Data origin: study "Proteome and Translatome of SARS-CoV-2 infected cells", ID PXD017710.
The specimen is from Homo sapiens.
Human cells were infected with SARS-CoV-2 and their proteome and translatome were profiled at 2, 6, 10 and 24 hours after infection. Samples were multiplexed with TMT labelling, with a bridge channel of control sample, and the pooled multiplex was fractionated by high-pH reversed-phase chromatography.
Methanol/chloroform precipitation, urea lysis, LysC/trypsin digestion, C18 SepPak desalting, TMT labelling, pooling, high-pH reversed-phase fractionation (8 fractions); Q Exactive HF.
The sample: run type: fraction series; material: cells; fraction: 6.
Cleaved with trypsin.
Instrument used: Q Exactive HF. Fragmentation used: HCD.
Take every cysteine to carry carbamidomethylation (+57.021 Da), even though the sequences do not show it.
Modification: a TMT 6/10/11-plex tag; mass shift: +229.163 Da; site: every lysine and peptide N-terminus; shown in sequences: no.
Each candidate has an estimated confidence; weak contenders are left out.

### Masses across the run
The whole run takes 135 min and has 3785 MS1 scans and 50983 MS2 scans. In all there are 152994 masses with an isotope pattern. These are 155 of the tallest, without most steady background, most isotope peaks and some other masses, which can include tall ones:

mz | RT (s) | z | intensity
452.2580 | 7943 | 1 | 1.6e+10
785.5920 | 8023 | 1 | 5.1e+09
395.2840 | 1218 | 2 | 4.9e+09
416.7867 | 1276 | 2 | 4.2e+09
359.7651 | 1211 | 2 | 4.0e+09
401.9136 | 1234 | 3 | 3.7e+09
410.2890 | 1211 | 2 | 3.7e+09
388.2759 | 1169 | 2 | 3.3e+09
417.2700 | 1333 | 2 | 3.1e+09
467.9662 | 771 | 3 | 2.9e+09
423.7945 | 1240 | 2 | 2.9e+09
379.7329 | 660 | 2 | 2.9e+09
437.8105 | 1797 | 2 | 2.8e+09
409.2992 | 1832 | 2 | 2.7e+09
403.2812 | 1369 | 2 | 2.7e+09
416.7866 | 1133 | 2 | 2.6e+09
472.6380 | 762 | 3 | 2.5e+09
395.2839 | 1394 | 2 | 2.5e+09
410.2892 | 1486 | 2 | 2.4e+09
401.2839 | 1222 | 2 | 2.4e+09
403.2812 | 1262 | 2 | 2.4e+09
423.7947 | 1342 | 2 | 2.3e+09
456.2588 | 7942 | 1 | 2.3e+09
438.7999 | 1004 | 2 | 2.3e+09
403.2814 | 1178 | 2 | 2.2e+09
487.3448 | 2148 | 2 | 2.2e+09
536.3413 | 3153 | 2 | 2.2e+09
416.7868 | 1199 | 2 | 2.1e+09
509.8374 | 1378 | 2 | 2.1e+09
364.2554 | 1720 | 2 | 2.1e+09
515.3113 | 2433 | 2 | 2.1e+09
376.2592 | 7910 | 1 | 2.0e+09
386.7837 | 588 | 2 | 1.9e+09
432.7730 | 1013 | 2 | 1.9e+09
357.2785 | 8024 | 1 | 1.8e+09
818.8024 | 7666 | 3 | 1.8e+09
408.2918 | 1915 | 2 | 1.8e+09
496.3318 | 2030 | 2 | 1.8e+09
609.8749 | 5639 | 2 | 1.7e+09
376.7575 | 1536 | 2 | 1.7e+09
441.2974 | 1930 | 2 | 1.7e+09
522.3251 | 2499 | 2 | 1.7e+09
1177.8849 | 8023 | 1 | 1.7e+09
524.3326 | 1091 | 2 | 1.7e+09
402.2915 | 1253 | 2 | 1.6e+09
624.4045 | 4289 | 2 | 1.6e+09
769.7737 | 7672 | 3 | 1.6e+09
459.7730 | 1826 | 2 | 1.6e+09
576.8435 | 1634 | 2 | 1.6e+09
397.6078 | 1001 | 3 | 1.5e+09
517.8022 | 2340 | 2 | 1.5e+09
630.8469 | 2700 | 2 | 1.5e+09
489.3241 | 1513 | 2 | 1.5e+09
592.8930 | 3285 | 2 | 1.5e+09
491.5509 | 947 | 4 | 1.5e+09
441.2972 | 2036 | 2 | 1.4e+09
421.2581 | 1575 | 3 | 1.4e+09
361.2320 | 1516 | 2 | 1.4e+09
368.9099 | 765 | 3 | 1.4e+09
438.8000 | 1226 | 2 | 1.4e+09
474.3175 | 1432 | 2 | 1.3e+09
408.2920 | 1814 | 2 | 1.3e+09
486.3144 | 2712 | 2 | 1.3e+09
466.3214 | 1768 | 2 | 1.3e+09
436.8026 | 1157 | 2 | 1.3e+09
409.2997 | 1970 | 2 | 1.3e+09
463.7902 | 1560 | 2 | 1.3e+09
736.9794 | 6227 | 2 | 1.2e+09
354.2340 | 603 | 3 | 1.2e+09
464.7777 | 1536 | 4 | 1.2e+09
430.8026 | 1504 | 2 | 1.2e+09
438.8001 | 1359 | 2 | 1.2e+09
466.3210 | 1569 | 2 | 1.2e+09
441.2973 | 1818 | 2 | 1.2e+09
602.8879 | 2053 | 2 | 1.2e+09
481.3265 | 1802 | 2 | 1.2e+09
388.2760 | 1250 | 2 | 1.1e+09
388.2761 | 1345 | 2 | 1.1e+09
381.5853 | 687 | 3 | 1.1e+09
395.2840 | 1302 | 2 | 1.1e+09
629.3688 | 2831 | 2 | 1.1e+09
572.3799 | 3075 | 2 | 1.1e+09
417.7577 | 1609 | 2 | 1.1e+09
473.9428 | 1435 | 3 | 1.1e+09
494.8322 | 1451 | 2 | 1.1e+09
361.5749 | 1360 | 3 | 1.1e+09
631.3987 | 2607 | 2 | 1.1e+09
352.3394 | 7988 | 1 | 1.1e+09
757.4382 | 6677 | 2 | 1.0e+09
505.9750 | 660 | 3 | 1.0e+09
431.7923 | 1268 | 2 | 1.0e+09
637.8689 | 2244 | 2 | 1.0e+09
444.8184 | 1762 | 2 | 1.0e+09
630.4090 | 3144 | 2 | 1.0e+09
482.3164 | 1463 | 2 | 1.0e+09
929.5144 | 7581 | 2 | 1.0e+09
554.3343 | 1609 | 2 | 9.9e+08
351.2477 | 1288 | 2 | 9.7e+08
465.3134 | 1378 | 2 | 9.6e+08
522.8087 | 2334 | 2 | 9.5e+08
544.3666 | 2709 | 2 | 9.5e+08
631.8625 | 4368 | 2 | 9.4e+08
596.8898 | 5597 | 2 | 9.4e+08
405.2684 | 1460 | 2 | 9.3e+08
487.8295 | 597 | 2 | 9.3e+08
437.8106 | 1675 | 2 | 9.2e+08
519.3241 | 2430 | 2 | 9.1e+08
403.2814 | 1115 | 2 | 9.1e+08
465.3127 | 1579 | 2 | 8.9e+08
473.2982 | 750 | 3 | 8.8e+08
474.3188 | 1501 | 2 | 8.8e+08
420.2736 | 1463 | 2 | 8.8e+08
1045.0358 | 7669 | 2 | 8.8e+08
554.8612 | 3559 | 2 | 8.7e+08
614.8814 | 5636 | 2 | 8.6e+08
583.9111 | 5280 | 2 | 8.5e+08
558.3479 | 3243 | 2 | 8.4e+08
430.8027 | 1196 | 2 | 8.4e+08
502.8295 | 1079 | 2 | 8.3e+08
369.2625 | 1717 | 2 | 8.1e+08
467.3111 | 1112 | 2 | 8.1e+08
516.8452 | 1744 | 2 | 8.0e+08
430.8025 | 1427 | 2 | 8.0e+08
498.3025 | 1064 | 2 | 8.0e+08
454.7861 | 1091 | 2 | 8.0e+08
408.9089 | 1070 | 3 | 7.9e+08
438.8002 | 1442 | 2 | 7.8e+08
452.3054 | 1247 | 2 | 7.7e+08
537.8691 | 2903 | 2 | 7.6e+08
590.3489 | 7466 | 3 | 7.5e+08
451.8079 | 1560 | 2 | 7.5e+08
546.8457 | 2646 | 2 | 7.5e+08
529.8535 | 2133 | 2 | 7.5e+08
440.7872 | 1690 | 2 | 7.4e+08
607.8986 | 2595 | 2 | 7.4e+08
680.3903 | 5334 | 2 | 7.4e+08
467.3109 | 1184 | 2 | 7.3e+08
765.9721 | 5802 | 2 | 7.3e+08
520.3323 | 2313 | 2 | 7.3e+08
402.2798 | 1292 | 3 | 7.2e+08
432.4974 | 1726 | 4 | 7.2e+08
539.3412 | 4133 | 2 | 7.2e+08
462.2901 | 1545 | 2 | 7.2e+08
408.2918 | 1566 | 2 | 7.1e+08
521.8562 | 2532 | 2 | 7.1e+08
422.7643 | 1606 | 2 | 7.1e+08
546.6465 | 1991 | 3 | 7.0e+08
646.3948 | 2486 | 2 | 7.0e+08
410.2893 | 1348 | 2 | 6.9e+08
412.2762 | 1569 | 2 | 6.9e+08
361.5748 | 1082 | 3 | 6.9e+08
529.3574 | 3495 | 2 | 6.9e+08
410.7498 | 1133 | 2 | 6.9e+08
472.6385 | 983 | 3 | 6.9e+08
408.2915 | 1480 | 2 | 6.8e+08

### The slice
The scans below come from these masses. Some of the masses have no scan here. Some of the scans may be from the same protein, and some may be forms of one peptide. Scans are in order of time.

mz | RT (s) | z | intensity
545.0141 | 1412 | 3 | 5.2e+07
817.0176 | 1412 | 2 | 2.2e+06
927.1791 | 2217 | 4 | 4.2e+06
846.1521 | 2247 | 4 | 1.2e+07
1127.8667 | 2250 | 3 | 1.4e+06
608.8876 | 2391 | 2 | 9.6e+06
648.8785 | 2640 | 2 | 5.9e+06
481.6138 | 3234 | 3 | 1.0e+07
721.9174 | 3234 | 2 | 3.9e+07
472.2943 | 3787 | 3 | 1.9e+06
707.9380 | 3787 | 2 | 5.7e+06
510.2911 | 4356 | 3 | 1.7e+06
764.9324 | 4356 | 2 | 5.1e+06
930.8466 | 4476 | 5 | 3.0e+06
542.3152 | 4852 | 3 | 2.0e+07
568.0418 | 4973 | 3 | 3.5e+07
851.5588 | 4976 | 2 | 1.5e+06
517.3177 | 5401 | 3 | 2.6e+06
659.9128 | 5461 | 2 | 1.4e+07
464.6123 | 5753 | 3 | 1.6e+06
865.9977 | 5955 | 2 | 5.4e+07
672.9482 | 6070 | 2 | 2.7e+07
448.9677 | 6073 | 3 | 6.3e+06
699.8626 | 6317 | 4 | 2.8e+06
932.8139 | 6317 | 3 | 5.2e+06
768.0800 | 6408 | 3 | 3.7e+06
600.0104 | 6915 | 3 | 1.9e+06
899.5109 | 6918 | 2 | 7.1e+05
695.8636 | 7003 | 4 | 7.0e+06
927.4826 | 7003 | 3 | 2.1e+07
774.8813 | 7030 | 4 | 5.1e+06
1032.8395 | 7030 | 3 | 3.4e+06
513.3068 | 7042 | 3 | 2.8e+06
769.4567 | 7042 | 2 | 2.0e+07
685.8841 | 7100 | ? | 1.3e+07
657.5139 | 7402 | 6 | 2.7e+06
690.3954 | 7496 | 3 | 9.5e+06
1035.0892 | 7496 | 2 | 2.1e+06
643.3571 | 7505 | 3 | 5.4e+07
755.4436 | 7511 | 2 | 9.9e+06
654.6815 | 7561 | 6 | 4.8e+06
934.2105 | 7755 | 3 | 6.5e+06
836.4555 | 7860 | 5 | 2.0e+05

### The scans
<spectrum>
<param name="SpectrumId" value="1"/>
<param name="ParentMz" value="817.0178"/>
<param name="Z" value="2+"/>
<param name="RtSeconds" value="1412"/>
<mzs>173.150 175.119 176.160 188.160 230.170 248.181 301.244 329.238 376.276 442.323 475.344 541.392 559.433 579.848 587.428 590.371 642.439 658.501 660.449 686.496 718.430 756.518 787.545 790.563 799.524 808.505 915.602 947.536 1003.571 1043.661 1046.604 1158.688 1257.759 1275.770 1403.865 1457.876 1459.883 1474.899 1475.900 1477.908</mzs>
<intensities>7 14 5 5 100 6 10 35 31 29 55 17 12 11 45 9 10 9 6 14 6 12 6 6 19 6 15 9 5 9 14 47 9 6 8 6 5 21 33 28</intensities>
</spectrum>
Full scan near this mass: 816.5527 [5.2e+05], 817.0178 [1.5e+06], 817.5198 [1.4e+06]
Sequences that fit:
1) KVTQQDVK - 0.99
From: Radixin (RDX, P35241)
Ions assigned: intact tag 230.17, y1 376.28, y2 475.34, a1 559.43, b6(2+) 579.85, b1 587.43, y3 590.37, a2 658.50, b2 686.50, y4 718.43, b3 787.55, p-17(2+) 808.51, b4 915.60, y6 947.54, b5 1043.66, y7 1046.60, b6 1158.69, b7 1257.76

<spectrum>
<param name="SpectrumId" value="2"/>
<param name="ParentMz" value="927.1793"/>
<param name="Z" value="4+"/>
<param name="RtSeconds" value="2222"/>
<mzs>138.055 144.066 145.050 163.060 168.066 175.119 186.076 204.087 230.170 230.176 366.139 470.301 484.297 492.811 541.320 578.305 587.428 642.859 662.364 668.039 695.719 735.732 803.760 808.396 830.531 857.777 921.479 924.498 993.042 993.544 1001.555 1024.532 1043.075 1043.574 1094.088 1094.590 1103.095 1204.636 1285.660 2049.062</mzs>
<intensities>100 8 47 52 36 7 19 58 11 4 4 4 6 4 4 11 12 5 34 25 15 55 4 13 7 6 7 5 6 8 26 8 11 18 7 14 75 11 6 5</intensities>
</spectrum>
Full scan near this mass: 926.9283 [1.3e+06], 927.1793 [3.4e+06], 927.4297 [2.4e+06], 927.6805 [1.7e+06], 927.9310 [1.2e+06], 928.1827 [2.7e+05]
Sequences that fit:
1) KWGHN(HexNAc2Hex8)ITEFQQR via the M+1 peak - 0.90
From: ERO1-like protein alpha (ERO1A, Q96HE7)
Ions assigned: HexNAc fragment oxonium 138.06, HexNAc fragment oxonium 144.07, HexNAc-2H2O oxonium 168.07, y1 175.12, HexNAc-H2O oxonium 186.08, HexNAc oxonium 204.09, intact tag 230.17, HexHexNAc oxonium 366.14, b4(2+) 484.30, b5(2+) 541.32, y4 578.31, b1 587.43, Y0(3+) 668.04, Y1(3+) 735.73, y6 808.40, b3 830.53, y7 921.48, Y0(2+) 1001.56, Y1(2+) 1103.10, Y2(2+) 1204.64, Y3(2+) 1285.66

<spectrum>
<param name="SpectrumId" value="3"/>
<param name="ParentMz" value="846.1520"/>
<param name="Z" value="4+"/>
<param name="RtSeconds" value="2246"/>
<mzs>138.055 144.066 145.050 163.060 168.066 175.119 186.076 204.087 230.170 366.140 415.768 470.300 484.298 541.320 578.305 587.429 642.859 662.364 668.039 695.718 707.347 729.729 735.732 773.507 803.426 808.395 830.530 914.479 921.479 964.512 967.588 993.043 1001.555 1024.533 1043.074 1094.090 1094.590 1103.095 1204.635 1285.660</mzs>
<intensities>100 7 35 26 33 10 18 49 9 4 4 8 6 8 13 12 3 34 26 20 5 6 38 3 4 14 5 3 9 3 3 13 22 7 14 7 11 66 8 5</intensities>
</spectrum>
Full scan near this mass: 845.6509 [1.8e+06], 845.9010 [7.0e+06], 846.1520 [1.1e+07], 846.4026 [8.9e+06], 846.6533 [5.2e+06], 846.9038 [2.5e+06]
Sequences that fit:
1) KWGHN(HexNAc2Hex6)ITEFQQR via the M+1 peak - 0.90
From: ERO1-like protein alpha (ERO1A, Q96HE7)
Ions assigned: HexNAc fragment oxonium 138.06, HexNAc fragment oxonium 144.07, HexNAc-2H2O oxonium 168.07, y1 175.12, HexNAc-H2O oxonium 186.08, HexNAc oxonium 204.09, intact tag 230.17, HexHexNAc oxonium 366.14, b3(2+) 415.77, b4(2+) 484.30, b5(2+) 541.32, y4 578.31, b1 587.43, Y0(3+) 668.04, y5 707.35, Y1(3+) 735.73, b2 773.51, Y2(3+) 803.43, y6 808.40, b3 830.53, y7 921.48, b4 967.59, Y0(2+) 1001.56, Y1(2+) 1103.10, Y2(2+) 1204.64, Y3(2+) 1285.66

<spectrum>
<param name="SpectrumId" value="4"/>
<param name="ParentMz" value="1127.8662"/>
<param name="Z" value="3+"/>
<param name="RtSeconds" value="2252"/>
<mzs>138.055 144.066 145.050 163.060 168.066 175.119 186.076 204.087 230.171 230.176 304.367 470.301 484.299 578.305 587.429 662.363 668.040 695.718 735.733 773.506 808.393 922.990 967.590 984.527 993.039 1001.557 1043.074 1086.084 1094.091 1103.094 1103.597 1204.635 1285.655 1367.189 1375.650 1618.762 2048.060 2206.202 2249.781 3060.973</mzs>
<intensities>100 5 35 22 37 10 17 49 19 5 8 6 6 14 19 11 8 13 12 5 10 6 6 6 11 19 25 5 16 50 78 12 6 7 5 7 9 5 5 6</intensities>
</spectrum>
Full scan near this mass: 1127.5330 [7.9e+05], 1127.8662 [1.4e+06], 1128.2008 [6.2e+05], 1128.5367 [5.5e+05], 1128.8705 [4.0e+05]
Sequences that fit:
1) KWGHN(HexNAc2Hex6)ITEFQQR via the M+1 peak - 0.90
From: ERO1-like protein alpha (ERO1A, Q96HE7)
Ions assigned: HexNAc fragment oxonium 138.06, HexNAc fragment oxonium 144.07, HexNAc-2H2O oxonium 168.07, y1 175.12, HexNAc-H2O oxonium 186.08, HexNAc oxonium 204.09, intact tag 230.17, b4(2+) 484.30, y4 578.31, b1 587.43, Y0(3+) 668.04, Y1(3+) 735.73, b2 773.51, y6 808.39, b4 967.59, Y0(2+) 1001.56, Y1(2+) 1103.09, Y1(2+) isotope 1103.60, Y2(2+) 1204.64, Y3(2+) 1285.66

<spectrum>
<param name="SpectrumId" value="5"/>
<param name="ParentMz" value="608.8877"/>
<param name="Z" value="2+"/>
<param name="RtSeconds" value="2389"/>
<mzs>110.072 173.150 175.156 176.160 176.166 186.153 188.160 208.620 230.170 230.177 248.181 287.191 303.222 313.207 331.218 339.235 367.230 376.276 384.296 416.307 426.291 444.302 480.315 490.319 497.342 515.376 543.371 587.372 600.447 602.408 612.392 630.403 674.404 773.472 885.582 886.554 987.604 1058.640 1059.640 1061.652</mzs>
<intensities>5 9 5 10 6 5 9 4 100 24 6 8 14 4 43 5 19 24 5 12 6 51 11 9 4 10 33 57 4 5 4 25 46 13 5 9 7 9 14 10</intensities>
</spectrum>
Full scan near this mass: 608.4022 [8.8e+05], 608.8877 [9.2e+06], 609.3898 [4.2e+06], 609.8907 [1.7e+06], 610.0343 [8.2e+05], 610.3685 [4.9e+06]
Sequences that fit:
1) TLVSPNK - 0.99
From: Breast carcinoma-amplified sequence 1 (BCAS1, O75363)
Ions assigned: intact tag 230.17, a1 303.22, b1 331.22, y1 376.28, a2 416.31, b2-18 426.29, b2 444.30, y2 490.32, a3 515.38, b3 543.37, y3 587.37, a4 602.41, b4-18 612.39, b4 630.40, y4 674.40, y5 773.47, y6 886.55

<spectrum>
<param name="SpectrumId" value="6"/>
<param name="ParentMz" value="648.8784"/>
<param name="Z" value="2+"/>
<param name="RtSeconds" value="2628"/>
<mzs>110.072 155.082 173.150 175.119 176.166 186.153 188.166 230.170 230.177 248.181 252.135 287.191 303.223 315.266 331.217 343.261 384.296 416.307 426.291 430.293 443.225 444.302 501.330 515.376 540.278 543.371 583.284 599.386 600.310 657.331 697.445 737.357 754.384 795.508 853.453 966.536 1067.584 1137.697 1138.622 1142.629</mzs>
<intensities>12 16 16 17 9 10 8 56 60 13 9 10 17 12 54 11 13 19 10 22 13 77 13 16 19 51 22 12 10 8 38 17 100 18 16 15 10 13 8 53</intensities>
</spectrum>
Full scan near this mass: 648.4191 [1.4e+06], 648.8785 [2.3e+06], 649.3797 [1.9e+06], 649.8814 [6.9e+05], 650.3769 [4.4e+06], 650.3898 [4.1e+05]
Sequences that fit:
1) TLVPGPPGSSR - 0.99
From: Peptidyl-prolyl cis-trans isomerase FKBP8 (FKBP8, Q14318)
Ions assigned: internal-PG 155.08, y1 175.12, intact tag 230.17, y5(2+) 252.14, a1 303.22, b1 331.22, a2 416.31, b2-18 426.29, b2 444.30, a3 515.38, b3 543.37, y6-17 583.28, y6 600.31, y7 657.33, b5 697.45, y8-17 737.36, y8 754.38, y9 853.45, y10 966.54

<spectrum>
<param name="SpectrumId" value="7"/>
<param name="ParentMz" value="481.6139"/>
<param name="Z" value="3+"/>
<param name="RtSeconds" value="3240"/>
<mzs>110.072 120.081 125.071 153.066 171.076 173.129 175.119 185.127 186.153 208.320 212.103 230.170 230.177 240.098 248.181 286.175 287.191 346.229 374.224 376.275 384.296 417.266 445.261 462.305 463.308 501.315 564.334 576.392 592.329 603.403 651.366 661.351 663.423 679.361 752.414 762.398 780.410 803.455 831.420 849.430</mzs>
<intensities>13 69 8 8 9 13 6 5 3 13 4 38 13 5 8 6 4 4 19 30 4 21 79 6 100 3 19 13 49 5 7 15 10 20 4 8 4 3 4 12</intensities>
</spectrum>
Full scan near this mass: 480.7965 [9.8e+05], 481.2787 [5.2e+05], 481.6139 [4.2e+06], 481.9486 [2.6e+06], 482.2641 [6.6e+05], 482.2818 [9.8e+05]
Sequences that fit:
1) GSAFSTSISK - 0.99
From: Phenylalanine--tRNA ligase alpha subunit (FARSA, Q9Y285)
Ions assigned: immonium F 120.08, intact tag 230.17, b1 287.19, a2 346.23, b2 374.22, y1 376.28, a3 417.27, b3 445.26, y2 463.31, a4 564.33, y3 576.39, b4 592.33, a5 651.37, b5-18 661.35, y4 663.42, b5 679.36, a6 752.41, b6-18 762.40, b6 780.41, b7-18 849.43

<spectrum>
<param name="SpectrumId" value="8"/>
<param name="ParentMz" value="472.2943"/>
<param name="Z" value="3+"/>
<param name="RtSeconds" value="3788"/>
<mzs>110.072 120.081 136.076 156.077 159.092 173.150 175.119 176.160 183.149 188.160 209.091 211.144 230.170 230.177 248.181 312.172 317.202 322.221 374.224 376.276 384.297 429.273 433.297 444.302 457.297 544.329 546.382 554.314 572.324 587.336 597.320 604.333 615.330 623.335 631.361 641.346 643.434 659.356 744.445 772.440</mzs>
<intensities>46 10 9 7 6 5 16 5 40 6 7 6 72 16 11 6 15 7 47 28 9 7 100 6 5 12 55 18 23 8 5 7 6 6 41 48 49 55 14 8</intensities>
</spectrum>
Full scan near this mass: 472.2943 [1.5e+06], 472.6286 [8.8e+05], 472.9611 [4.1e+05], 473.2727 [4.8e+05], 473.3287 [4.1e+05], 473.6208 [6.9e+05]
Sequences that fit:
1) SGPTSLPLGK - 0.99
From: Breast carcinoma-amplified sequence 1 (BCAS1, O75363)
Ions assigned: internal-LP-28 183.15, internal-LP 211.14, intact tag 230.17, b1 317.20, y4(2+) 322.22, b2 374.22, y1 376.28, y2 433.30, a4 544.33, y3 546.38, b4-18 554.31, b4 572.32, a5 631.36, b5-18 641.35, y4 643.43, b5 659.36, a6 744.45, b6 772.44

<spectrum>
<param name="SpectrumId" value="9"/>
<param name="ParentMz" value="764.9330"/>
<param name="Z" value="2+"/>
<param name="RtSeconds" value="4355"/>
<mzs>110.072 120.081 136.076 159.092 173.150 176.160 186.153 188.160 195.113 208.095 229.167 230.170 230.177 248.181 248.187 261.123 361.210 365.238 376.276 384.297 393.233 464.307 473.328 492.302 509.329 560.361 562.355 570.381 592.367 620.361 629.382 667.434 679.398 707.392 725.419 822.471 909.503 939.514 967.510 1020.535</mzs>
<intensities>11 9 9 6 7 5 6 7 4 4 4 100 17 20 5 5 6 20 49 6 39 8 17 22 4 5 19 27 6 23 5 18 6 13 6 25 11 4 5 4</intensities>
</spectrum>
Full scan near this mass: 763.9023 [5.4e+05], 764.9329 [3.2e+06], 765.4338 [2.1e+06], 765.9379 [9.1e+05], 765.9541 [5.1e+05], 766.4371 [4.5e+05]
Sequences that fit:
1) YVQSPYWK - 0.99
From: Protein furry homolog-like (FRYL, O94915)
Ions assigned: immonium Y 136.08, immonium W 159.09, intact tag 230.17, internal-PY 261.12, a1 365.24, y1 376.28, b1 393.23, a2 464.31, b2 492.30, y2 562.36, a3 592.37, b3 620.36, a4 679.40, b4 707.39, y3 725.42, y4 822.47, y5 909.50, a6 939.51, b6 967.51, y6-17 1020.54

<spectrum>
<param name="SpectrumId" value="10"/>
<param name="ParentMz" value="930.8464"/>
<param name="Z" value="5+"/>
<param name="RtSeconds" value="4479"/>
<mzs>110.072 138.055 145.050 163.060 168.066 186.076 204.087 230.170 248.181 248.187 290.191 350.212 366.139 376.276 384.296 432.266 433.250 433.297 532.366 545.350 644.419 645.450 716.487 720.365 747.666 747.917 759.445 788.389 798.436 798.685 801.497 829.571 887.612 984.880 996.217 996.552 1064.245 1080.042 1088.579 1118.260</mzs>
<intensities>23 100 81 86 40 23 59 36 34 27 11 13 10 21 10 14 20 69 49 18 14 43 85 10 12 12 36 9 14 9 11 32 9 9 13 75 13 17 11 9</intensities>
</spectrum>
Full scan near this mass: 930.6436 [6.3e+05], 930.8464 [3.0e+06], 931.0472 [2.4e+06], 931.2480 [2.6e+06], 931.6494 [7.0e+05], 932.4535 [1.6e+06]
Sequences that fit: unidentified

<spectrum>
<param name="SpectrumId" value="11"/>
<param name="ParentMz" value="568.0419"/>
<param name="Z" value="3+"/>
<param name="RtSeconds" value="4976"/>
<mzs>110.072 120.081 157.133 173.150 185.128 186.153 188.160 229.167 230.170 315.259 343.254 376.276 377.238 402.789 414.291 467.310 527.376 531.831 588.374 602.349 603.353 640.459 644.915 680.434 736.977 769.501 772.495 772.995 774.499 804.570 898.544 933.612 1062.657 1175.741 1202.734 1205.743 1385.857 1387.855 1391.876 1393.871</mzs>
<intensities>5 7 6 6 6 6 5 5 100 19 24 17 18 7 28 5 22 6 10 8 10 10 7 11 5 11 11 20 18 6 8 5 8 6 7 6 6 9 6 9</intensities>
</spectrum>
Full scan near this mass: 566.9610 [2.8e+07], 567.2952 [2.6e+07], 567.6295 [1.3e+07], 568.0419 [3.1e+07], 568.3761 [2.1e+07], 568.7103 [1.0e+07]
Sequences that fit:
1) IALLEEAKK - 0.99
From: Radixin (RDX, P35241)
Ions assigned: internal-AL-28 157.13, internal-AL 185.13, intact tag 230.17, a1 315.26, b1 343.25, y1 376.28, y3(2+) 402.79, b2 414.29, y4(2+) 467.31, b3 527.38, y5(2+) 531.83, y6(2+) 588.37, b4 640.46, y7(2+) 644.92, y8(2+) 680.43, b5 769.50, y3 804.57, b6 898.54, y4 933.61, y5 1062.66, y6 1175.74

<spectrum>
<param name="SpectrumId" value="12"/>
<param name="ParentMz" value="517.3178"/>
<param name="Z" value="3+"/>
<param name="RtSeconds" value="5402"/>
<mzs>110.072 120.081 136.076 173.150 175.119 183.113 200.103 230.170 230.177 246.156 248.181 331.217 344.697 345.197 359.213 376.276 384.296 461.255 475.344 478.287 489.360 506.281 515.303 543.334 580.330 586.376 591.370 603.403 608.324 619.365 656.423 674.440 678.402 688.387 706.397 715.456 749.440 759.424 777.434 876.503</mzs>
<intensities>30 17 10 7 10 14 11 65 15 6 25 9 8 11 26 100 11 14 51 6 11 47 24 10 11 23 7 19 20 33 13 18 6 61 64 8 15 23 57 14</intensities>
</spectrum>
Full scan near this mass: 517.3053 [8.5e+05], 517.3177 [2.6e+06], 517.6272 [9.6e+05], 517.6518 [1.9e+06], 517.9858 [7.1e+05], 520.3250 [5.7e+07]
Sequences that fit:
1) EFISAVAQVK - 0.99
From: Protein furry homolog-like (FRYL, O94915)
Ions assigned: immonium F 120.08, internal-AQ 200.10, intact tag 230.17, a1 331.22, b1 359.21, y1 376.28, y2 475.34, a2 478.29, b2 506.28, y3-17 586.38, a3 591.37, y3 603.40, b3 619.37, y4 674.44, a4 678.40, b4-18 688.39, b4 706.40, a5 749.44, b5-18 759.42, b5 777.43, b6 876.50

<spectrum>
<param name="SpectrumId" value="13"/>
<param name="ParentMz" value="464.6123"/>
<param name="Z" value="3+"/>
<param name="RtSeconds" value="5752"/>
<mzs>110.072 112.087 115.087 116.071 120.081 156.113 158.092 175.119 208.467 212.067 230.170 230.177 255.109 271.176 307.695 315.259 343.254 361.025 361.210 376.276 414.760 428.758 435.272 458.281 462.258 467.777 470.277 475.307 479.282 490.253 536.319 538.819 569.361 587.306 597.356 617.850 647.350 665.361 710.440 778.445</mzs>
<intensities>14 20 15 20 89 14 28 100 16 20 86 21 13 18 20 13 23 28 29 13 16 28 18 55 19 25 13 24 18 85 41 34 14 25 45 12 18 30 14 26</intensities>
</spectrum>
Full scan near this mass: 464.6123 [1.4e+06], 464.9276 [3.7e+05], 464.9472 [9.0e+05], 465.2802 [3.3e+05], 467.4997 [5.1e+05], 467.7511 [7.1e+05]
Sequences that fit:
1) LDRLETFLR - 0.99
From: Supervillin (SVIL, O95425)
Ions assigned: immonium R-17 112.09, immonium F 120.08, y1-17 158.09, y1 175.12, intact tag 230.17, y2-17 271.18, b3(2+) 307.70, a1 315.26, b1 343.25, b5(2+) 428.76, y3 435.27, b2 458.28, y7(2+) 467.78, b6-18(2+) 470.28, b6(2+) 479.28, y4 536.32, b3-17 597.36, y5-18 647.35, y5 665.36, b4-17 710.44, y6 778.45

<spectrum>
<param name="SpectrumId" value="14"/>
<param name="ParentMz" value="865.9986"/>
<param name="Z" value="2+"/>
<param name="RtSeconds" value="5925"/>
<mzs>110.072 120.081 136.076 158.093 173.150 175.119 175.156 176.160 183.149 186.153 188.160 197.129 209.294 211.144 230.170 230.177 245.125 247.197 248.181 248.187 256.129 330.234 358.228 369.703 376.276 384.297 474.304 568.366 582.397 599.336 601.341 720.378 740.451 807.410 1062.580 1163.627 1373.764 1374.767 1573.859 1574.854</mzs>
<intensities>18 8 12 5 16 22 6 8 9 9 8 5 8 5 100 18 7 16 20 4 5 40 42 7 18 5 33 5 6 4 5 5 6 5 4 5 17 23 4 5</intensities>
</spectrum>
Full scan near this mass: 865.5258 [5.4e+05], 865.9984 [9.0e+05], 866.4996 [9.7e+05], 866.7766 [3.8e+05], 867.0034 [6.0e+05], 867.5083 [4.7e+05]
Sequences that fit:
1) QPLTATTLSDVLSR - 0.90
From: Protein furry homolog-like (FRYL, O94915)
Ions assigned: y1-17 158.09, y1 175.12, intact tag 230.17, y2-17 245.13, a1 330.23, b1 358.23, y4 474.30, b3 568.37, b5 740.45, y10 1062.58, y11 1163.63, y13 1373.76, y13 isotope 1374.77

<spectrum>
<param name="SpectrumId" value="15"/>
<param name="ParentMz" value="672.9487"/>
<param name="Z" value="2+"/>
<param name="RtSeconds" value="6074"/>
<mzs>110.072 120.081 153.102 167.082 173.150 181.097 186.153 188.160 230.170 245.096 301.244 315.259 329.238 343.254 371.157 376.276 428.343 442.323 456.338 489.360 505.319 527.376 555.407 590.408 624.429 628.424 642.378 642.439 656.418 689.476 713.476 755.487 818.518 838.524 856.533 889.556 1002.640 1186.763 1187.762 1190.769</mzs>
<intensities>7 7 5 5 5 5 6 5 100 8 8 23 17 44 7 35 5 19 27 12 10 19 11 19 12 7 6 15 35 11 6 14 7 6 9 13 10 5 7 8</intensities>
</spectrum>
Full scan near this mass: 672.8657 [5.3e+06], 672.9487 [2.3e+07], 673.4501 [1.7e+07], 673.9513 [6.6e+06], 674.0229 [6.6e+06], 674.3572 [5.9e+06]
Sequences that fit:
1) LLAEVTLK - 0.99
From: Phenylalanine--tRNA ligase alpha subunit (FARSA, Q9Y285)
Ions assigned: intact tag 230.17, a1 315.26, b1 343.25, y1 376.28, a2 428.34, b2 456.34, y2 489.36, b3 527.38, y3 590.41, a4 628.42, b4 656.42, y4 689.48, b5 755.49, y5 818.52, b6-18 838.52, b6 856.53, y6 889.56, y7 1002.64

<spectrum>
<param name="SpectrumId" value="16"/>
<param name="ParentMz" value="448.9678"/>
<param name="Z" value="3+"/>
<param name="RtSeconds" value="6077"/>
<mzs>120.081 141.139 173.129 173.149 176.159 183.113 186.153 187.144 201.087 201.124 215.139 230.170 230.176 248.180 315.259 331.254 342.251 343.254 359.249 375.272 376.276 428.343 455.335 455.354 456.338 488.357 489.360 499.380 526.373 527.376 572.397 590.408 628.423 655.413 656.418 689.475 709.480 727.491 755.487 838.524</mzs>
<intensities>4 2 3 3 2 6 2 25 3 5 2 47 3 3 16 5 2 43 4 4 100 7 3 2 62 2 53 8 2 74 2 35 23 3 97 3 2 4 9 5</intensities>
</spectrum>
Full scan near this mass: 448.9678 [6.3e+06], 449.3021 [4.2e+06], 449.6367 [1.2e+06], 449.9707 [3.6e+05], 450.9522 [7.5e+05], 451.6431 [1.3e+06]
The same neutral mass as scan 15, at another charge and at about the same time. Shared peaks include scan 15's b2, b3, b4, b5, y1, y2, y3 and y4.
Sequences that fit:
1) LLAEVTLK - 0.99
From: Phenylalanine--tRNA ligase alpha subunit (FARSA, Q9Y285)
Ions assigned: internal-VT-28 173.13, internal-VT-18 183.11, internal-TL-28 187.14, internal-AE 201.09, internal-VT 201.12, internal-TL 215.14, intact tag 230.17, a1 315.26, b1 343.25, y1-17 359.25, y1 376.28, a2 428.34, b2 456.34, y2 489.36, a3 499.38, b3 527.38, y3-18 572.40, y3 590.41, a4 628.42, b4 656.42, y4 689.48, a5 727.49, b5 755.49, b6-18 838.52

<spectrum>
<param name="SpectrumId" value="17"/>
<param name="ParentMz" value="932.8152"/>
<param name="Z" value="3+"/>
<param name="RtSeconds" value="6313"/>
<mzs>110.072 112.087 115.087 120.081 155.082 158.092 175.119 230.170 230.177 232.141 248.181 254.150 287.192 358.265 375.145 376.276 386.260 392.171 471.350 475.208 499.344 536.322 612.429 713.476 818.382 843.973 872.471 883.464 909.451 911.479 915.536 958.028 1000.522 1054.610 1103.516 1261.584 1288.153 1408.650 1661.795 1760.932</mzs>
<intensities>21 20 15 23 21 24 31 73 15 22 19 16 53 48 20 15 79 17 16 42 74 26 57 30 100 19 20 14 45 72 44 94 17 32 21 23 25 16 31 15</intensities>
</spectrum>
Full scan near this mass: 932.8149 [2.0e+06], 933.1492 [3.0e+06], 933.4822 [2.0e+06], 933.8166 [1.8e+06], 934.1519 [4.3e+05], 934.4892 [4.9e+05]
Sequences that fit:
1) GVILTSDRPGVFSAGLDLTEM(ox)CGR - 0.99
From: Enoyl-CoA delta isomerase 1, mitochondrial (ECI1, P42126)
Ions assigned: immonium R-17 112.09, immonium F 120.08, internal-PG 155.08, y1-17 158.09, y1 175.12, intact tag 230.17, y2 232.14, internal-PGV 254.15, b1 287.19, a2 358.27, y3-17 375.15, b2 386.26, y3 392.17, a3 471.35, y4-64 475.21, b3 499.34, b8(2+) 536.32, b4 612.43, b5 713.48, y7-64 818.38, b15(2+) 843.97, p-64(3+) 911.48, b7 915.54, b17(2+) 958.03, b8-17 1054.61, y10-64 1103.52, y12-64 1261.58, y13-64 1408.65, y16-64 1661.80

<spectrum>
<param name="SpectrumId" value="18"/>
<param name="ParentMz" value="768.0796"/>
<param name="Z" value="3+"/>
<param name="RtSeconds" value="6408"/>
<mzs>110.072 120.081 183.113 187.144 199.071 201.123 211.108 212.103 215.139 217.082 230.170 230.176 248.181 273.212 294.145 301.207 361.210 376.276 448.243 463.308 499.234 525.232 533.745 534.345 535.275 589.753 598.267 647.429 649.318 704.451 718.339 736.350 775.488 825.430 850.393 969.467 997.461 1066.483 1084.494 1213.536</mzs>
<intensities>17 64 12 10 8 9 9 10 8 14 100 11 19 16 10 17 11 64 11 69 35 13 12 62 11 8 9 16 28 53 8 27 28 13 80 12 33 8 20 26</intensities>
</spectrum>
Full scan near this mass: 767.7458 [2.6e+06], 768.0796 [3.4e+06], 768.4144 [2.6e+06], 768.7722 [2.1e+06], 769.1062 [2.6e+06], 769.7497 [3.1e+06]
Sequences that fit:
1) MSSNSNFSEVTLAGLASK via the M+1 peak - 0.99
From: Supervillin (SVIL, O95425)
Ions assigned: immonium F 120.08, internal-VT-18 183.11, internal-TL-28 187.14, internal-SE-18 199.07, internal-VT 201.12, internal-TL 215.14, internal-SE 217.08, intact tag 230.17, b1 361.21, y1 376.28, b2 448.24, y2 463.31, y3 534.35, b3 535.28, y4 647.43, b4 649.32, y5 704.45, b5-18 718.34, b5 736.35, y6 775.49, b6 850.39, a7 969.47, b7 997.46, b8-18 1066.48, b8 1084.49, b9 1213.54

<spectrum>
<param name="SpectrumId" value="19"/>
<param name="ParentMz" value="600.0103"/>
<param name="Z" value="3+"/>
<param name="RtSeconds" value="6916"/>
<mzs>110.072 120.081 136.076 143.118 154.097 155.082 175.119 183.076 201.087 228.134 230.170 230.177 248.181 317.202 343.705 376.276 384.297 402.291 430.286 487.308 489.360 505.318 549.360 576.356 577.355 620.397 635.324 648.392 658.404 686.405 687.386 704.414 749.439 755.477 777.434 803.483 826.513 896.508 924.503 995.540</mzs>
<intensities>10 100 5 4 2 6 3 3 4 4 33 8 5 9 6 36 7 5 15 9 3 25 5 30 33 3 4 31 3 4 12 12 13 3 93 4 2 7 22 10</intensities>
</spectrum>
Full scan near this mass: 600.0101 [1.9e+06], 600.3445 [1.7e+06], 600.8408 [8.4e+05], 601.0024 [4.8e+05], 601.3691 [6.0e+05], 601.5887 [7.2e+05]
Sequences that fit:
1) SLFAEFAVQAEK - 0.99
From: Protein furry homolog-like (FRYL, O94915)
Ions assigned: immonium F 120.08, internal-AE-18 183.08, internal-AE 201.09, internal-VQ 228.13, intact tag 230.17, b1 317.20, y4-18(2+) 343.71, y1 376.28, a2 402.29, b2 430.29, y2-18 487.31, y2 505.32, a3 549.36, y3 576.36, b3 577.36, a4 620.40, b4 648.39, y4-18 686.41, y4-17 687.39, y4 704.41, a5 749.44, b5 777.43, y5 803.48, a6 896.51, b6 924.50, b7 995.54

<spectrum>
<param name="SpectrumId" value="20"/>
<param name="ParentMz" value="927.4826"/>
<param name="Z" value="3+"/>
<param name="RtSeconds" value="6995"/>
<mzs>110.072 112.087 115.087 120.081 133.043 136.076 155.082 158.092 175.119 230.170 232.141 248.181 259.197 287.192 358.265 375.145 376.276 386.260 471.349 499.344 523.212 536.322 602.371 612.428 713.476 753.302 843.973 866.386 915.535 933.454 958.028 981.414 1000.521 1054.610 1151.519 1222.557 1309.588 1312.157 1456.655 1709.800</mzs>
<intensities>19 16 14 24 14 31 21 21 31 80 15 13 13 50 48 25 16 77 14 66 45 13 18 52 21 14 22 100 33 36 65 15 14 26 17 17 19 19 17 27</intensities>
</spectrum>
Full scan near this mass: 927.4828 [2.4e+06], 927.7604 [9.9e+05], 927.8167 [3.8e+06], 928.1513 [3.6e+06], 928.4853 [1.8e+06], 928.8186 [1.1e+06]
Against scan 17, this peptide measures about 16.00 Da lighter. The peaks in common include scan 17's b4, b5, b7, b8(2+), b15(2+), b17(2+), y1 and y2.
Sequences that fit:
1) GVILTSDRPGVFSAGLDLTEMCGR - 0.99
From: Enoyl-CoA delta isomerase 1, mitochondrial (ECI1, P42126)
Ions assigned: immonium R-17 112.09, immonium F 120.08, immonium C(cam) 133.04, internal-PG 155.08, y1-17 158.09, y1 175.12, intact tag 230.17, y2 232.14, a1 259.20, b1 287.19, a2 358.27, y3-17 375.15, b2 386.26, a3 471.35, b3 499.34, y4 523.21, b8(2+) 536.32, b4 612.43, b5 713.48, y6 753.30, b15(2+) 843.97, y7 866.39, b7 915.54, y17(2+) 933.45, b17(2+) 958.03, y8 981.41, b8-17 1054.61, y10 1151.52, y11 1222.56, y12 1309.59, y13 1456.66, y16 1709.80

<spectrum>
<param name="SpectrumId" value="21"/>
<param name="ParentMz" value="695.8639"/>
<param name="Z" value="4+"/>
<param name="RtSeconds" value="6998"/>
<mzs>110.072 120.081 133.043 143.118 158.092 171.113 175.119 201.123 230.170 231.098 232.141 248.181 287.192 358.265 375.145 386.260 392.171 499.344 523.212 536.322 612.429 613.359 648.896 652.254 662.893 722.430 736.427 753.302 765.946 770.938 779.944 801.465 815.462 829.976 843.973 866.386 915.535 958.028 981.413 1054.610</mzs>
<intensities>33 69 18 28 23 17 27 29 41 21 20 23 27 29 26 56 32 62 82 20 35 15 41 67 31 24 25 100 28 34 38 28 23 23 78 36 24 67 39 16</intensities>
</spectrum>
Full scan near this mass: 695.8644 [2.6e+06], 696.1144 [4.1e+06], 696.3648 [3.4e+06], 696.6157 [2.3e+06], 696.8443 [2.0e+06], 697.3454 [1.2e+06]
Same neutral mass as scan 20, in a different charge state and at about the same time. Recurring here: scan 20's b15(2+), b17(2+), y1, y2, y4, y6, y7 and y8.
Sequences that fit:
1) GVILTSDRPGVFSAGLDLTEMCGR - 0.99
From: Enoyl-CoA delta isomerase 1, mitochondrial (ECI1, P42126)
Ions assigned: immonium F 120.08, immonium C(cam) 133.04, internal-GL-28 143.12, y1-17 158.09, internal-GL 171.11, y1 175.12, intact tag 230.17, internal-TE 231.10, y2 232.14, b1 287.19, a2 358.27, y3-17 375.15, b2 386.26, y3 392.17, b3 499.34, y4 523.21, b8(2+) 536.32, b4 612.43, b10(2+) 613.36, y5 652.25, b11(2+) 662.89, b12(2+) 736.43, y6 753.30, b13-18(2+) 770.94, b13(2+) 779.94, b14(2+) 815.46, b15(2+) 843.97, y7 866.39, b7 915.54, b17(2+) 958.03, y8 981.41, b8-17 1054.61

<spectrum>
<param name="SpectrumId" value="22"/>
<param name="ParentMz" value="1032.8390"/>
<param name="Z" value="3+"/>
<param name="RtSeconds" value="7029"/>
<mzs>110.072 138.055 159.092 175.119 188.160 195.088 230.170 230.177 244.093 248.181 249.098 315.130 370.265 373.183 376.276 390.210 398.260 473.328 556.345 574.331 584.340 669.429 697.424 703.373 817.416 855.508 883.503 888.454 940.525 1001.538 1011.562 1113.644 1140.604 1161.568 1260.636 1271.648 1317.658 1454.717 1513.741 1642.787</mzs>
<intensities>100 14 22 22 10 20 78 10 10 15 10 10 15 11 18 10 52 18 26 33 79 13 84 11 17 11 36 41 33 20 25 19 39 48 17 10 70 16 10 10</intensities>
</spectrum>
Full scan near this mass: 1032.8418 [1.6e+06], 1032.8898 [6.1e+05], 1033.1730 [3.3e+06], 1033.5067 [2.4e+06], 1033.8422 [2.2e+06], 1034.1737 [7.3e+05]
Sequences that fit:
1) PAWLWGAEMGANEHGVCIANEAINTR - 0.99
From: Secernin-1 (SCRN1, Q12765)
Ions assigned: immonium H 110.07, immonium W 159.09, y1 175.12, internal-HG 195.09, intact tag 230.17, internal-NE 244.09, internal-ANE 315.13, a2 370.27, y3-17 373.18, y3 390.21, b2 398.26, a3 556.35, y5 574.33, b3 584.34, a4 669.43, b4 697.42, y6 703.37, y7 817.42, a5 855.51, b5 883.50, y8 888.45, b6 940.53, y9 1001.54, b7 1011.56, b8 1140.60, y10 1161.57, y11 1260.64, b9 1271.65, y12 1317.66, y13 1454.72, b12 1513.74, b13 1642.79

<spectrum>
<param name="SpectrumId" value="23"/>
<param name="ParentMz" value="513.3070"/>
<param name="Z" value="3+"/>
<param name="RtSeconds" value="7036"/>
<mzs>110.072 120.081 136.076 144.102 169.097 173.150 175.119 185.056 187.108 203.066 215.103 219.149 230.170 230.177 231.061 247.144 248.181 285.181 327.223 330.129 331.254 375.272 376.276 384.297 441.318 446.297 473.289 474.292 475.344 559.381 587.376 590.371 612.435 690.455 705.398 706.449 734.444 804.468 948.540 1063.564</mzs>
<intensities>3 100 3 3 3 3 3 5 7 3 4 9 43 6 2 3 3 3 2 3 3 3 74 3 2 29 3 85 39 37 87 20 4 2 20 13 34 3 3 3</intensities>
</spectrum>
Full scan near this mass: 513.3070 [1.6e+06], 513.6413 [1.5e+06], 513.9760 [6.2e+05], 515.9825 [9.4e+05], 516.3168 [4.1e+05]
Sequences that fit:
1) PFIFVDDVK - 0.99
From: Secernin-1 (SCRN1, Q12765)
Ions assigned: immonium F 120.08, internal-VD-28 187.11, internal-DD-28 203.07, internal-VD 215.10, internal-FV-28 219.15, intact tag 230.17, internal-DD 231.06, internal-FV 247.14, b1 327.22, internal-VDD 330.13, y1 376.28, a2 446.30, b2 474.29, y2 475.34, a3 559.38, b3 587.38, y3 590.37, y4 705.40, a4 706.45, b4 734.44, y5 804.47, b6 948.54, b7 1063.56

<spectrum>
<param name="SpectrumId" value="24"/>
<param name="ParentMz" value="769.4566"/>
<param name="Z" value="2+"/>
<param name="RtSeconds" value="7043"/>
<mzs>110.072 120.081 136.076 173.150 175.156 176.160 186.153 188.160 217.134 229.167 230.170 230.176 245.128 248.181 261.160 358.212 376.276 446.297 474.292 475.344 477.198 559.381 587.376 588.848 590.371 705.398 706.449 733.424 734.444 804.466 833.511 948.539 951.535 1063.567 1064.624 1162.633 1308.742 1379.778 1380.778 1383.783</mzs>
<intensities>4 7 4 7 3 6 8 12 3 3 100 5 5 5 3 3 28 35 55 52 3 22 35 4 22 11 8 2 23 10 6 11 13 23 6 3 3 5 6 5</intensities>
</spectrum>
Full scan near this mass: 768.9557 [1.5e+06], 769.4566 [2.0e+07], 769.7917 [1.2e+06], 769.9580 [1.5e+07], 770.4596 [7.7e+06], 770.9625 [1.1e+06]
The same neutral mass as scan 23, at another charge and at about the same time. Recurring here: that scan's b4, b6, b7, y1, y2, y3, y4 and y5.
Sequences that fit:
1) PFIFVDDVK - 0.99
From: Secernin-1 (SCRN1, Q12765)
Ions assigned: immonium F 120.08, intact tag 230.17, internal-FI 261.16, y1 376.28, a2 446.30, b2 474.29, y2 475.34, internal-FVDD 477.20, a3 559.38, b3 587.38, y3 590.37, y4 705.40, a4 706.45, b4 734.44, y5 804.47, b5 833.51, b6 948.54, y6 951.54, b7 1063.57, y7 1064.62, b8 1162.63

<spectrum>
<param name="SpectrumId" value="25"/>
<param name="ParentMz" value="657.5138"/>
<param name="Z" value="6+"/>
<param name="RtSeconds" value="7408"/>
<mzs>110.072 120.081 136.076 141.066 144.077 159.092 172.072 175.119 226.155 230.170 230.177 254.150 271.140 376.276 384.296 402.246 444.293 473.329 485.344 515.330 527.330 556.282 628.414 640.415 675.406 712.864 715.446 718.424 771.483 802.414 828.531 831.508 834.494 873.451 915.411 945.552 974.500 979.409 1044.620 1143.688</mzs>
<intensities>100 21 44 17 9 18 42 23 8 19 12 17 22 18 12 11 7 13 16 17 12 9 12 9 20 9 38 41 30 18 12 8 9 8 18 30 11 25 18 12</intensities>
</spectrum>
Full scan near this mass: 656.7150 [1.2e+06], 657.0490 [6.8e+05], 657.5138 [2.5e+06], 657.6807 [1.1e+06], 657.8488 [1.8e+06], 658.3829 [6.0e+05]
Sequences that fit:
1) NETLDATHLAEFHQIEGVVADHGLTLGHLM(ox)GVLR via the M+1 peak - 0.60
From: Phenylalanine--tRNA ligase alpha subunit (FARSA, Q9Y285), if the peptide is right
Ions assigned: immonium H 110.07, immonium F 120.08, y1 175.12, intact tag 230.17, y4 444.29, y5-64 527.33, b8(2+) 556.28, y6-64 640.42, b11(2+) 712.86, b5 802.41, y8-64 834.49, b6 873.45, b7 974.50

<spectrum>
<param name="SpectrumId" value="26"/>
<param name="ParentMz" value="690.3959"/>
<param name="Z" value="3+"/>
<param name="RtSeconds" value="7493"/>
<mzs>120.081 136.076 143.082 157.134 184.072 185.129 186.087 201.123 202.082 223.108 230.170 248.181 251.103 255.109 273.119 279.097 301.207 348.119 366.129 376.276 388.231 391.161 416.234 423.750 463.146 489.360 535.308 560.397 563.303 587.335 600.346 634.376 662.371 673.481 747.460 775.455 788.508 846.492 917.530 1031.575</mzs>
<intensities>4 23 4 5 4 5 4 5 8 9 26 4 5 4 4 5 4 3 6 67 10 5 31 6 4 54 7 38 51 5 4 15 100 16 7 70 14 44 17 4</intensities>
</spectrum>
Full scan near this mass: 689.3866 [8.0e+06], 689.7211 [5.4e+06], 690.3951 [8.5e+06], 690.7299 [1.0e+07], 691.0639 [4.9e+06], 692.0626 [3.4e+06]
Sequences that fit:
1) ADFVLAANSYDLAIK - 0.99
From: Peptidyl-prolyl cis-trans isomerase FKBP8 (FKBP8, Q14318)
Ions assigned: immonium F 120.08, immonium Y 136.08, internal-AA 143.08, internal-LA-28 157.13, internal-NS-18 184.07, internal-LA 185.13, internal-AN 186.09, internal-NS 202.08, internal-SY-28 223.11, intact tag 230.17, internal-SY 251.10, internal-ANS-18 255.11, internal-ANS 273.12, internal-YD 279.10, b1 301.21, internal-SYD-18 348.12, internal-SYD 366.13, y1 376.28, b2 416.23, y2 489.36, a3 535.31, y3 560.40, b3 563.30, a4 634.38, b4 662.37, y4 673.48, a5 747.46, b5 775.46, y5 788.51, b6 846.49, b7 917.53, b8 1031.58

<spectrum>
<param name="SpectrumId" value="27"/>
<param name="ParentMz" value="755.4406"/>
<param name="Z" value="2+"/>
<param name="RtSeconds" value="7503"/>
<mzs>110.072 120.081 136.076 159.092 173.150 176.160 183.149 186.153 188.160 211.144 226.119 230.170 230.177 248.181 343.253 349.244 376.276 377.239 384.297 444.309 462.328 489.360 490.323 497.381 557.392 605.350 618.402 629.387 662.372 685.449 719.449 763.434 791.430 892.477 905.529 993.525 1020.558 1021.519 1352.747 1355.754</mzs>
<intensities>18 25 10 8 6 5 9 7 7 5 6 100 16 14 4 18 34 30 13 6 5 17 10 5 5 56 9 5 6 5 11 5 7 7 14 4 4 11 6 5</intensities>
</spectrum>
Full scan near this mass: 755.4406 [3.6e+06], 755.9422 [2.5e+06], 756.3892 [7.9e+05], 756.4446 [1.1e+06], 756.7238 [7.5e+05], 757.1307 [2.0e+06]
Sequences that fit:
1) FLDWTELK - 0.99
From: Supervillin (SVIL, O95425)
Ions assigned: immonium F 120.08, immonium W 159.09, intact tag 230.17, a1 349.24, y1 376.28, b1 377.24, a2 462.33, y2 489.36, b2 490.32, b3 605.35, y3 618.40, y4 719.45, a4 763.43, b4 791.43, b5 892.48, y5 905.53, a6 993.53, y6 1020.56, b6 1021.52

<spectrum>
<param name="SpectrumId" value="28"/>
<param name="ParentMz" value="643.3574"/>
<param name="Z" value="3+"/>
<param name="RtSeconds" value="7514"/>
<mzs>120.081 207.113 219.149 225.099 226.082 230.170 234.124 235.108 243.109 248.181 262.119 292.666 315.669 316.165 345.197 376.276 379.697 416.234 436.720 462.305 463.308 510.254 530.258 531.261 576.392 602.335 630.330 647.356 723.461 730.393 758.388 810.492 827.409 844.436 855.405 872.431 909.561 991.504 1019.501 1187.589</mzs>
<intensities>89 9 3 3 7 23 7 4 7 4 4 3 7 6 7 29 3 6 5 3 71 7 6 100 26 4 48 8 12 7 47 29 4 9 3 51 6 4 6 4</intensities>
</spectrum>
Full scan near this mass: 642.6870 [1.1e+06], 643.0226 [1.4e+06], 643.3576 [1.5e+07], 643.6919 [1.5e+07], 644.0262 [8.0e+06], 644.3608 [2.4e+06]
Sequences that fit:
1) DADVQNFVSFISK - 0.99
From: Enoyl-CoA delta isomerase 1, mitochondrial (ECI1, P42126)
Ions assigned: immonium F 120.08, internal-SF-28 207.11, intact tag 230.17, internal-NF-28 234.12, internal-SF 235.11, internal-QN 243.11, internal-NF 262.12, b1 345.20, y1 376.28, b2 416.23, y2 463.31, b3 531.26, y3 576.39, a4 602.34, b4 630.33, y4 723.46, a5 730.39, b5 758.39, y5 810.49, a6 844.44, b6-17 855.41, b6 872.43, y6 909.56, a7 991.50, b7 1019.50, b9-18 1187.59

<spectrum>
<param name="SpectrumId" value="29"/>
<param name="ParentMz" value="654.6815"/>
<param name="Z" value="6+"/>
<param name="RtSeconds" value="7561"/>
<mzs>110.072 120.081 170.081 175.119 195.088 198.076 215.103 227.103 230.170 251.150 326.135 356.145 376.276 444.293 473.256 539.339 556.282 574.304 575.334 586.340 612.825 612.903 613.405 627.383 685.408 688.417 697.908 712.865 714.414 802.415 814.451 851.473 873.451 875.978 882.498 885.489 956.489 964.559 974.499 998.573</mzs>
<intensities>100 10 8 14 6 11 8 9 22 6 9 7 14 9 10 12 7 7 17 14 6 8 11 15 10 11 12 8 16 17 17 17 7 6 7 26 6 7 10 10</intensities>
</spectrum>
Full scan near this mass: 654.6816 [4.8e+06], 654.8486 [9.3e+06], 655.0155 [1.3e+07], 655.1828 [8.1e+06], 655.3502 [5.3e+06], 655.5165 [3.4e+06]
Sequences that fit:
1) NETLDATHLAEFHQIEGVVADHGLTLGHLMGVLR - 0.90
From: Phenylalanine--tRNA ligase alpha subunit (FARSA, Q9Y285)
Ions assigned: immonium H 110.07, immonium F 120.08, y1 175.12, internal-HG 195.09, intact tag 230.17, internal-HL 251.15, y4 444.29, b2 473.26, b8(2+) 556.28, b3 574.30, y5 575.33, b9(2+) 612.83, y6 688.42, b11(2+) 712.87, b5 802.42, b6 873.45, y8 882.50, y17-18(2+) 885.49, b7-18 956.49, b7 974.50

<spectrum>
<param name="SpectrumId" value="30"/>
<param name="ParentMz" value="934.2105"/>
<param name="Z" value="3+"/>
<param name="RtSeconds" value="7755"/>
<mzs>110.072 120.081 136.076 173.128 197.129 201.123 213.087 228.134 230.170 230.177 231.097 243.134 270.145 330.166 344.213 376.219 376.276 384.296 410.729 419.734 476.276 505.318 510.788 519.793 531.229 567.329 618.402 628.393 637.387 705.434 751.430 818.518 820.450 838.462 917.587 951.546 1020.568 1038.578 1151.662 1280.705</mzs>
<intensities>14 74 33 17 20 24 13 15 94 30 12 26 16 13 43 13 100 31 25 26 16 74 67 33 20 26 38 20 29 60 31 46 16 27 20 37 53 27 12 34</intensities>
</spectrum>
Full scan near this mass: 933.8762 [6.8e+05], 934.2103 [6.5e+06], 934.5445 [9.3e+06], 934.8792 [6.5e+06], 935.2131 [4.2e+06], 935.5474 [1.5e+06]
Sequences that fit:
1) NPPVNSLSLEFLTELVISLEK - 0.99
From: Enoyl-CoA delta isomerase 1, mitochondrial (ECI1, P42126)
Ions assigned: immonium F 120.08, internal-SL-28 173.13, internal-PV 197.13, internal-SL 201.12, internal-TE-18 213.09, intact tag 230.17, internal-TE 231.10, internal-LE 243.13, internal-SLE 330.17, b1 344.21, y1 376.28, y2 505.32, y3 618.40, b4 637.39, y4 705.43, b5 751.43, y5 818.52, b6-18 820.45, b6 838.46, y6 917.59, b7 951.55, b8-18 1020.57, b8 1038.58, b9 1151.66, b10 1280.71

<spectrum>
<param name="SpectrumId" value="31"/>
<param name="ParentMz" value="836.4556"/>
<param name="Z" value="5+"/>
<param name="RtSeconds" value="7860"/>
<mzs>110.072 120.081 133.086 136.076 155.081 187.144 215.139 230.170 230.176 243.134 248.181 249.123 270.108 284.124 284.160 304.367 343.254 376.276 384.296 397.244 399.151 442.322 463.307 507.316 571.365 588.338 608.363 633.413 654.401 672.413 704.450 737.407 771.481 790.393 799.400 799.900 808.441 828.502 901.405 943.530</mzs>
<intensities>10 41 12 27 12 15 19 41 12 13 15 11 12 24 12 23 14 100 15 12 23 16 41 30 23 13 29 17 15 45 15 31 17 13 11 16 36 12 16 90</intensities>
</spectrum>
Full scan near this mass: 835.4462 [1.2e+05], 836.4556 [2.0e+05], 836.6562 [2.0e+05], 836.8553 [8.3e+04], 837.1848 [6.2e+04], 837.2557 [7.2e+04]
Sequences that fit:
1) LVETVGDPGEDAQGFVIELLLTLESAIDTLAETMK via the M+2 peak - 0.90
From: Protein furry homolog-like (FRYL, O94915)
Ions assigned: immonium F 120.08, internal-PG 155.08, internal-LT-28 187.14, internal-LT 215.14, intact tag 230.17, internal-IE 243.13, internal-GDP 270.11, internal-PGE 284.12, b1 343.25, y1 376.28, internal-DPGE 399.15, b2 442.32, y2 507.32, b3 571.37, y3 608.36, b4-18 654.40, b4 672.41, y4 737.41, b5 771.48, y5 808.44, b6 828.50, b7 943.53

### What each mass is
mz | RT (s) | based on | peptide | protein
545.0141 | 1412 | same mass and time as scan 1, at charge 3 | KVTQQDVK | RDX
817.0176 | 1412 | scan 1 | KVTQQDVK | RDX
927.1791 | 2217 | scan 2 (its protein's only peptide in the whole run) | KWGHN(HexNAc2Hex8)ITEFQQR via the M+1 peak | ERO1A (rests on one peptide)
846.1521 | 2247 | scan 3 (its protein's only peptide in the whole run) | KWGHN(HexNAc2Hex6)ITEFQQR via the M+1 peak | ERO1A (rests on one peptide)
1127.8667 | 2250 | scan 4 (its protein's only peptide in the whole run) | KWGHN(HexNAc2Hex6)ITEFQQR via the M+1 peak | ERO1A (rests on one peptide)
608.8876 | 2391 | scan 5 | TLVSPNK | BCAS1
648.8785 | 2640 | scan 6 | TLVPGPPGSSR | FKBP8
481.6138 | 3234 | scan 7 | GSAFSTSISK | FARSA
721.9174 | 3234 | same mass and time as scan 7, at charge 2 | GSAFSTSISK | FARSA
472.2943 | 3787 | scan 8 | SGPTSLPLGK | BCAS1
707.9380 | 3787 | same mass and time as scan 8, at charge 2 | SGPTSLPLGK | BCAS1
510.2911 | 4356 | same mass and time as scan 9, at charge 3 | YVQSPYWK | FRYL
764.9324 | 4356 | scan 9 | YVQSPYWK | FRYL
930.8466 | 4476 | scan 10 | unknown | -
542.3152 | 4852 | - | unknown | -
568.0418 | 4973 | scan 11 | IALLEEAKK | RDX
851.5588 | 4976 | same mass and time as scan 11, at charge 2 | IALLEEAKK | RDX
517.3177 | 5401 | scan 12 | EFISAVAQVK | FRYL
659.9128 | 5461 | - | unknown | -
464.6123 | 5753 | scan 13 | LDRLETFLR | SVIL
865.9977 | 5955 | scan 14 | QPLTATTLSDVLSR | FRYL
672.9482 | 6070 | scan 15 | LLAEVTLK | FARSA
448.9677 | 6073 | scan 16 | LLAEVTLK | FARSA
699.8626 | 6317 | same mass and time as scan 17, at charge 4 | GVILTSDRPGVFSAGLDLTEM(ox)CGR | ECI1
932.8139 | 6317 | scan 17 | GVILTSDRPGVFSAGLDLTEM(ox)CGR | ECI1
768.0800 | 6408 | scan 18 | MSSNSNFSEVTLAGLASK via the M+1 peak | SVIL
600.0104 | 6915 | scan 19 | SLFAEFAVQAEK | FRYL
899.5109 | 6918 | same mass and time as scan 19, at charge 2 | SLFAEFAVQAEK | FRYL
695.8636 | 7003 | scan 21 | GVILTSDRPGVFSAGLDLTEMCGR | ECI1
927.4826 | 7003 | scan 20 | GVILTSDRPGVFSAGLDLTEMCGR | ECI1
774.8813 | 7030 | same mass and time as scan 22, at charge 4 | PAWLWGAEMGANEHGVCIANEAINTR | SCRN1
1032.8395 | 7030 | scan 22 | PAWLWGAEMGANEHGVCIANEAINTR | SCRN1
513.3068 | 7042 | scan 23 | PFIFVDDVK | SCRN1
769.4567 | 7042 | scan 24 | PFIFVDDVK | SCRN1
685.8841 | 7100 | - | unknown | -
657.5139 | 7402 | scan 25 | NETLDATHLAEFHQIEGVVADHGLTLGHLM(ox)GVLR via the M+1 peak (uncertain) | FARSA, if the peptide is right
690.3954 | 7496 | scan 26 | ADFVLAANSYDLAIK | FKBP8
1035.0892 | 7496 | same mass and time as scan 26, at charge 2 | ADFVLAANSYDLAIK | FKBP8
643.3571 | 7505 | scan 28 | DADVQNFVSFISK | ECI1
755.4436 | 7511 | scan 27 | FLDWTELK | SVIL
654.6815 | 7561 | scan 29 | NETLDATHLAEFHQIEGVVADHGLTLGHLMGVLR | FARSA
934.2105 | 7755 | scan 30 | NPPVNSLSLEFLTELVISLEK | ECI1
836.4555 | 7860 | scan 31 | LVETVGDPGEDAQGFVIELLLTLESAIDTLAETMK via the M+2 peak | FRYL

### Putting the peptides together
- Scans 1 and 11: 2 peptides of Radixin (RDX, P35241). These scans cover residues 64-71 and 428-436 of its 583 residues.
- Scans 5 and 8: 2 peptides of Breast carcinoma-amplified sequence 1 (BCAS1, O75363). These scans cover residues 293-299 and 366-375 of its 584 residues.
- Scans 6 and 26: 2 peptides of Peptidyl-prolyl cis-trans isomerase FKBP8 (FKBP8, Q14318). These scans cover residues 106-116 and 235-249 of its 412 residues.
- Scans 7, 15, 16 and 29: 3 peptides of Phenylalanine--tRNA ligase alpha subunit (FARSA, Q9Y285). These scans cover residues 164-171, 178-187 and 359-392 of its 508 residues. Scan 25 may belong here too.
- Scans 9, 12, 14, 19 and 31: 5 peptides of Protein furry homolog-like (FRYL, O94915). These scans cover residues 19-30, 1838-1886, 2233-2240 and 2916-2925 of its 3013 residues.
- Scans 13, 18 and 27: 3 peptides of Supervillin (SVIL, O95425). These scans cover residues 1267-1275, 1398-1415 and 1679-1686 of its 2214 residues.
- Scans 17, 20, 21, 28 and 30: 3 peptides of Enoyl-CoA delta isomerase 1, mitochondrial (ECI1, P42126). These scans cover residues 64-84, 93-116 and 271-283 of its 302 residues.
- Scans 22, 23 and 24: 2 peptides of Secernin-1 (SCRN1, Q12765). These scans cover residues 73-98 and 307-315 of its 414 residues.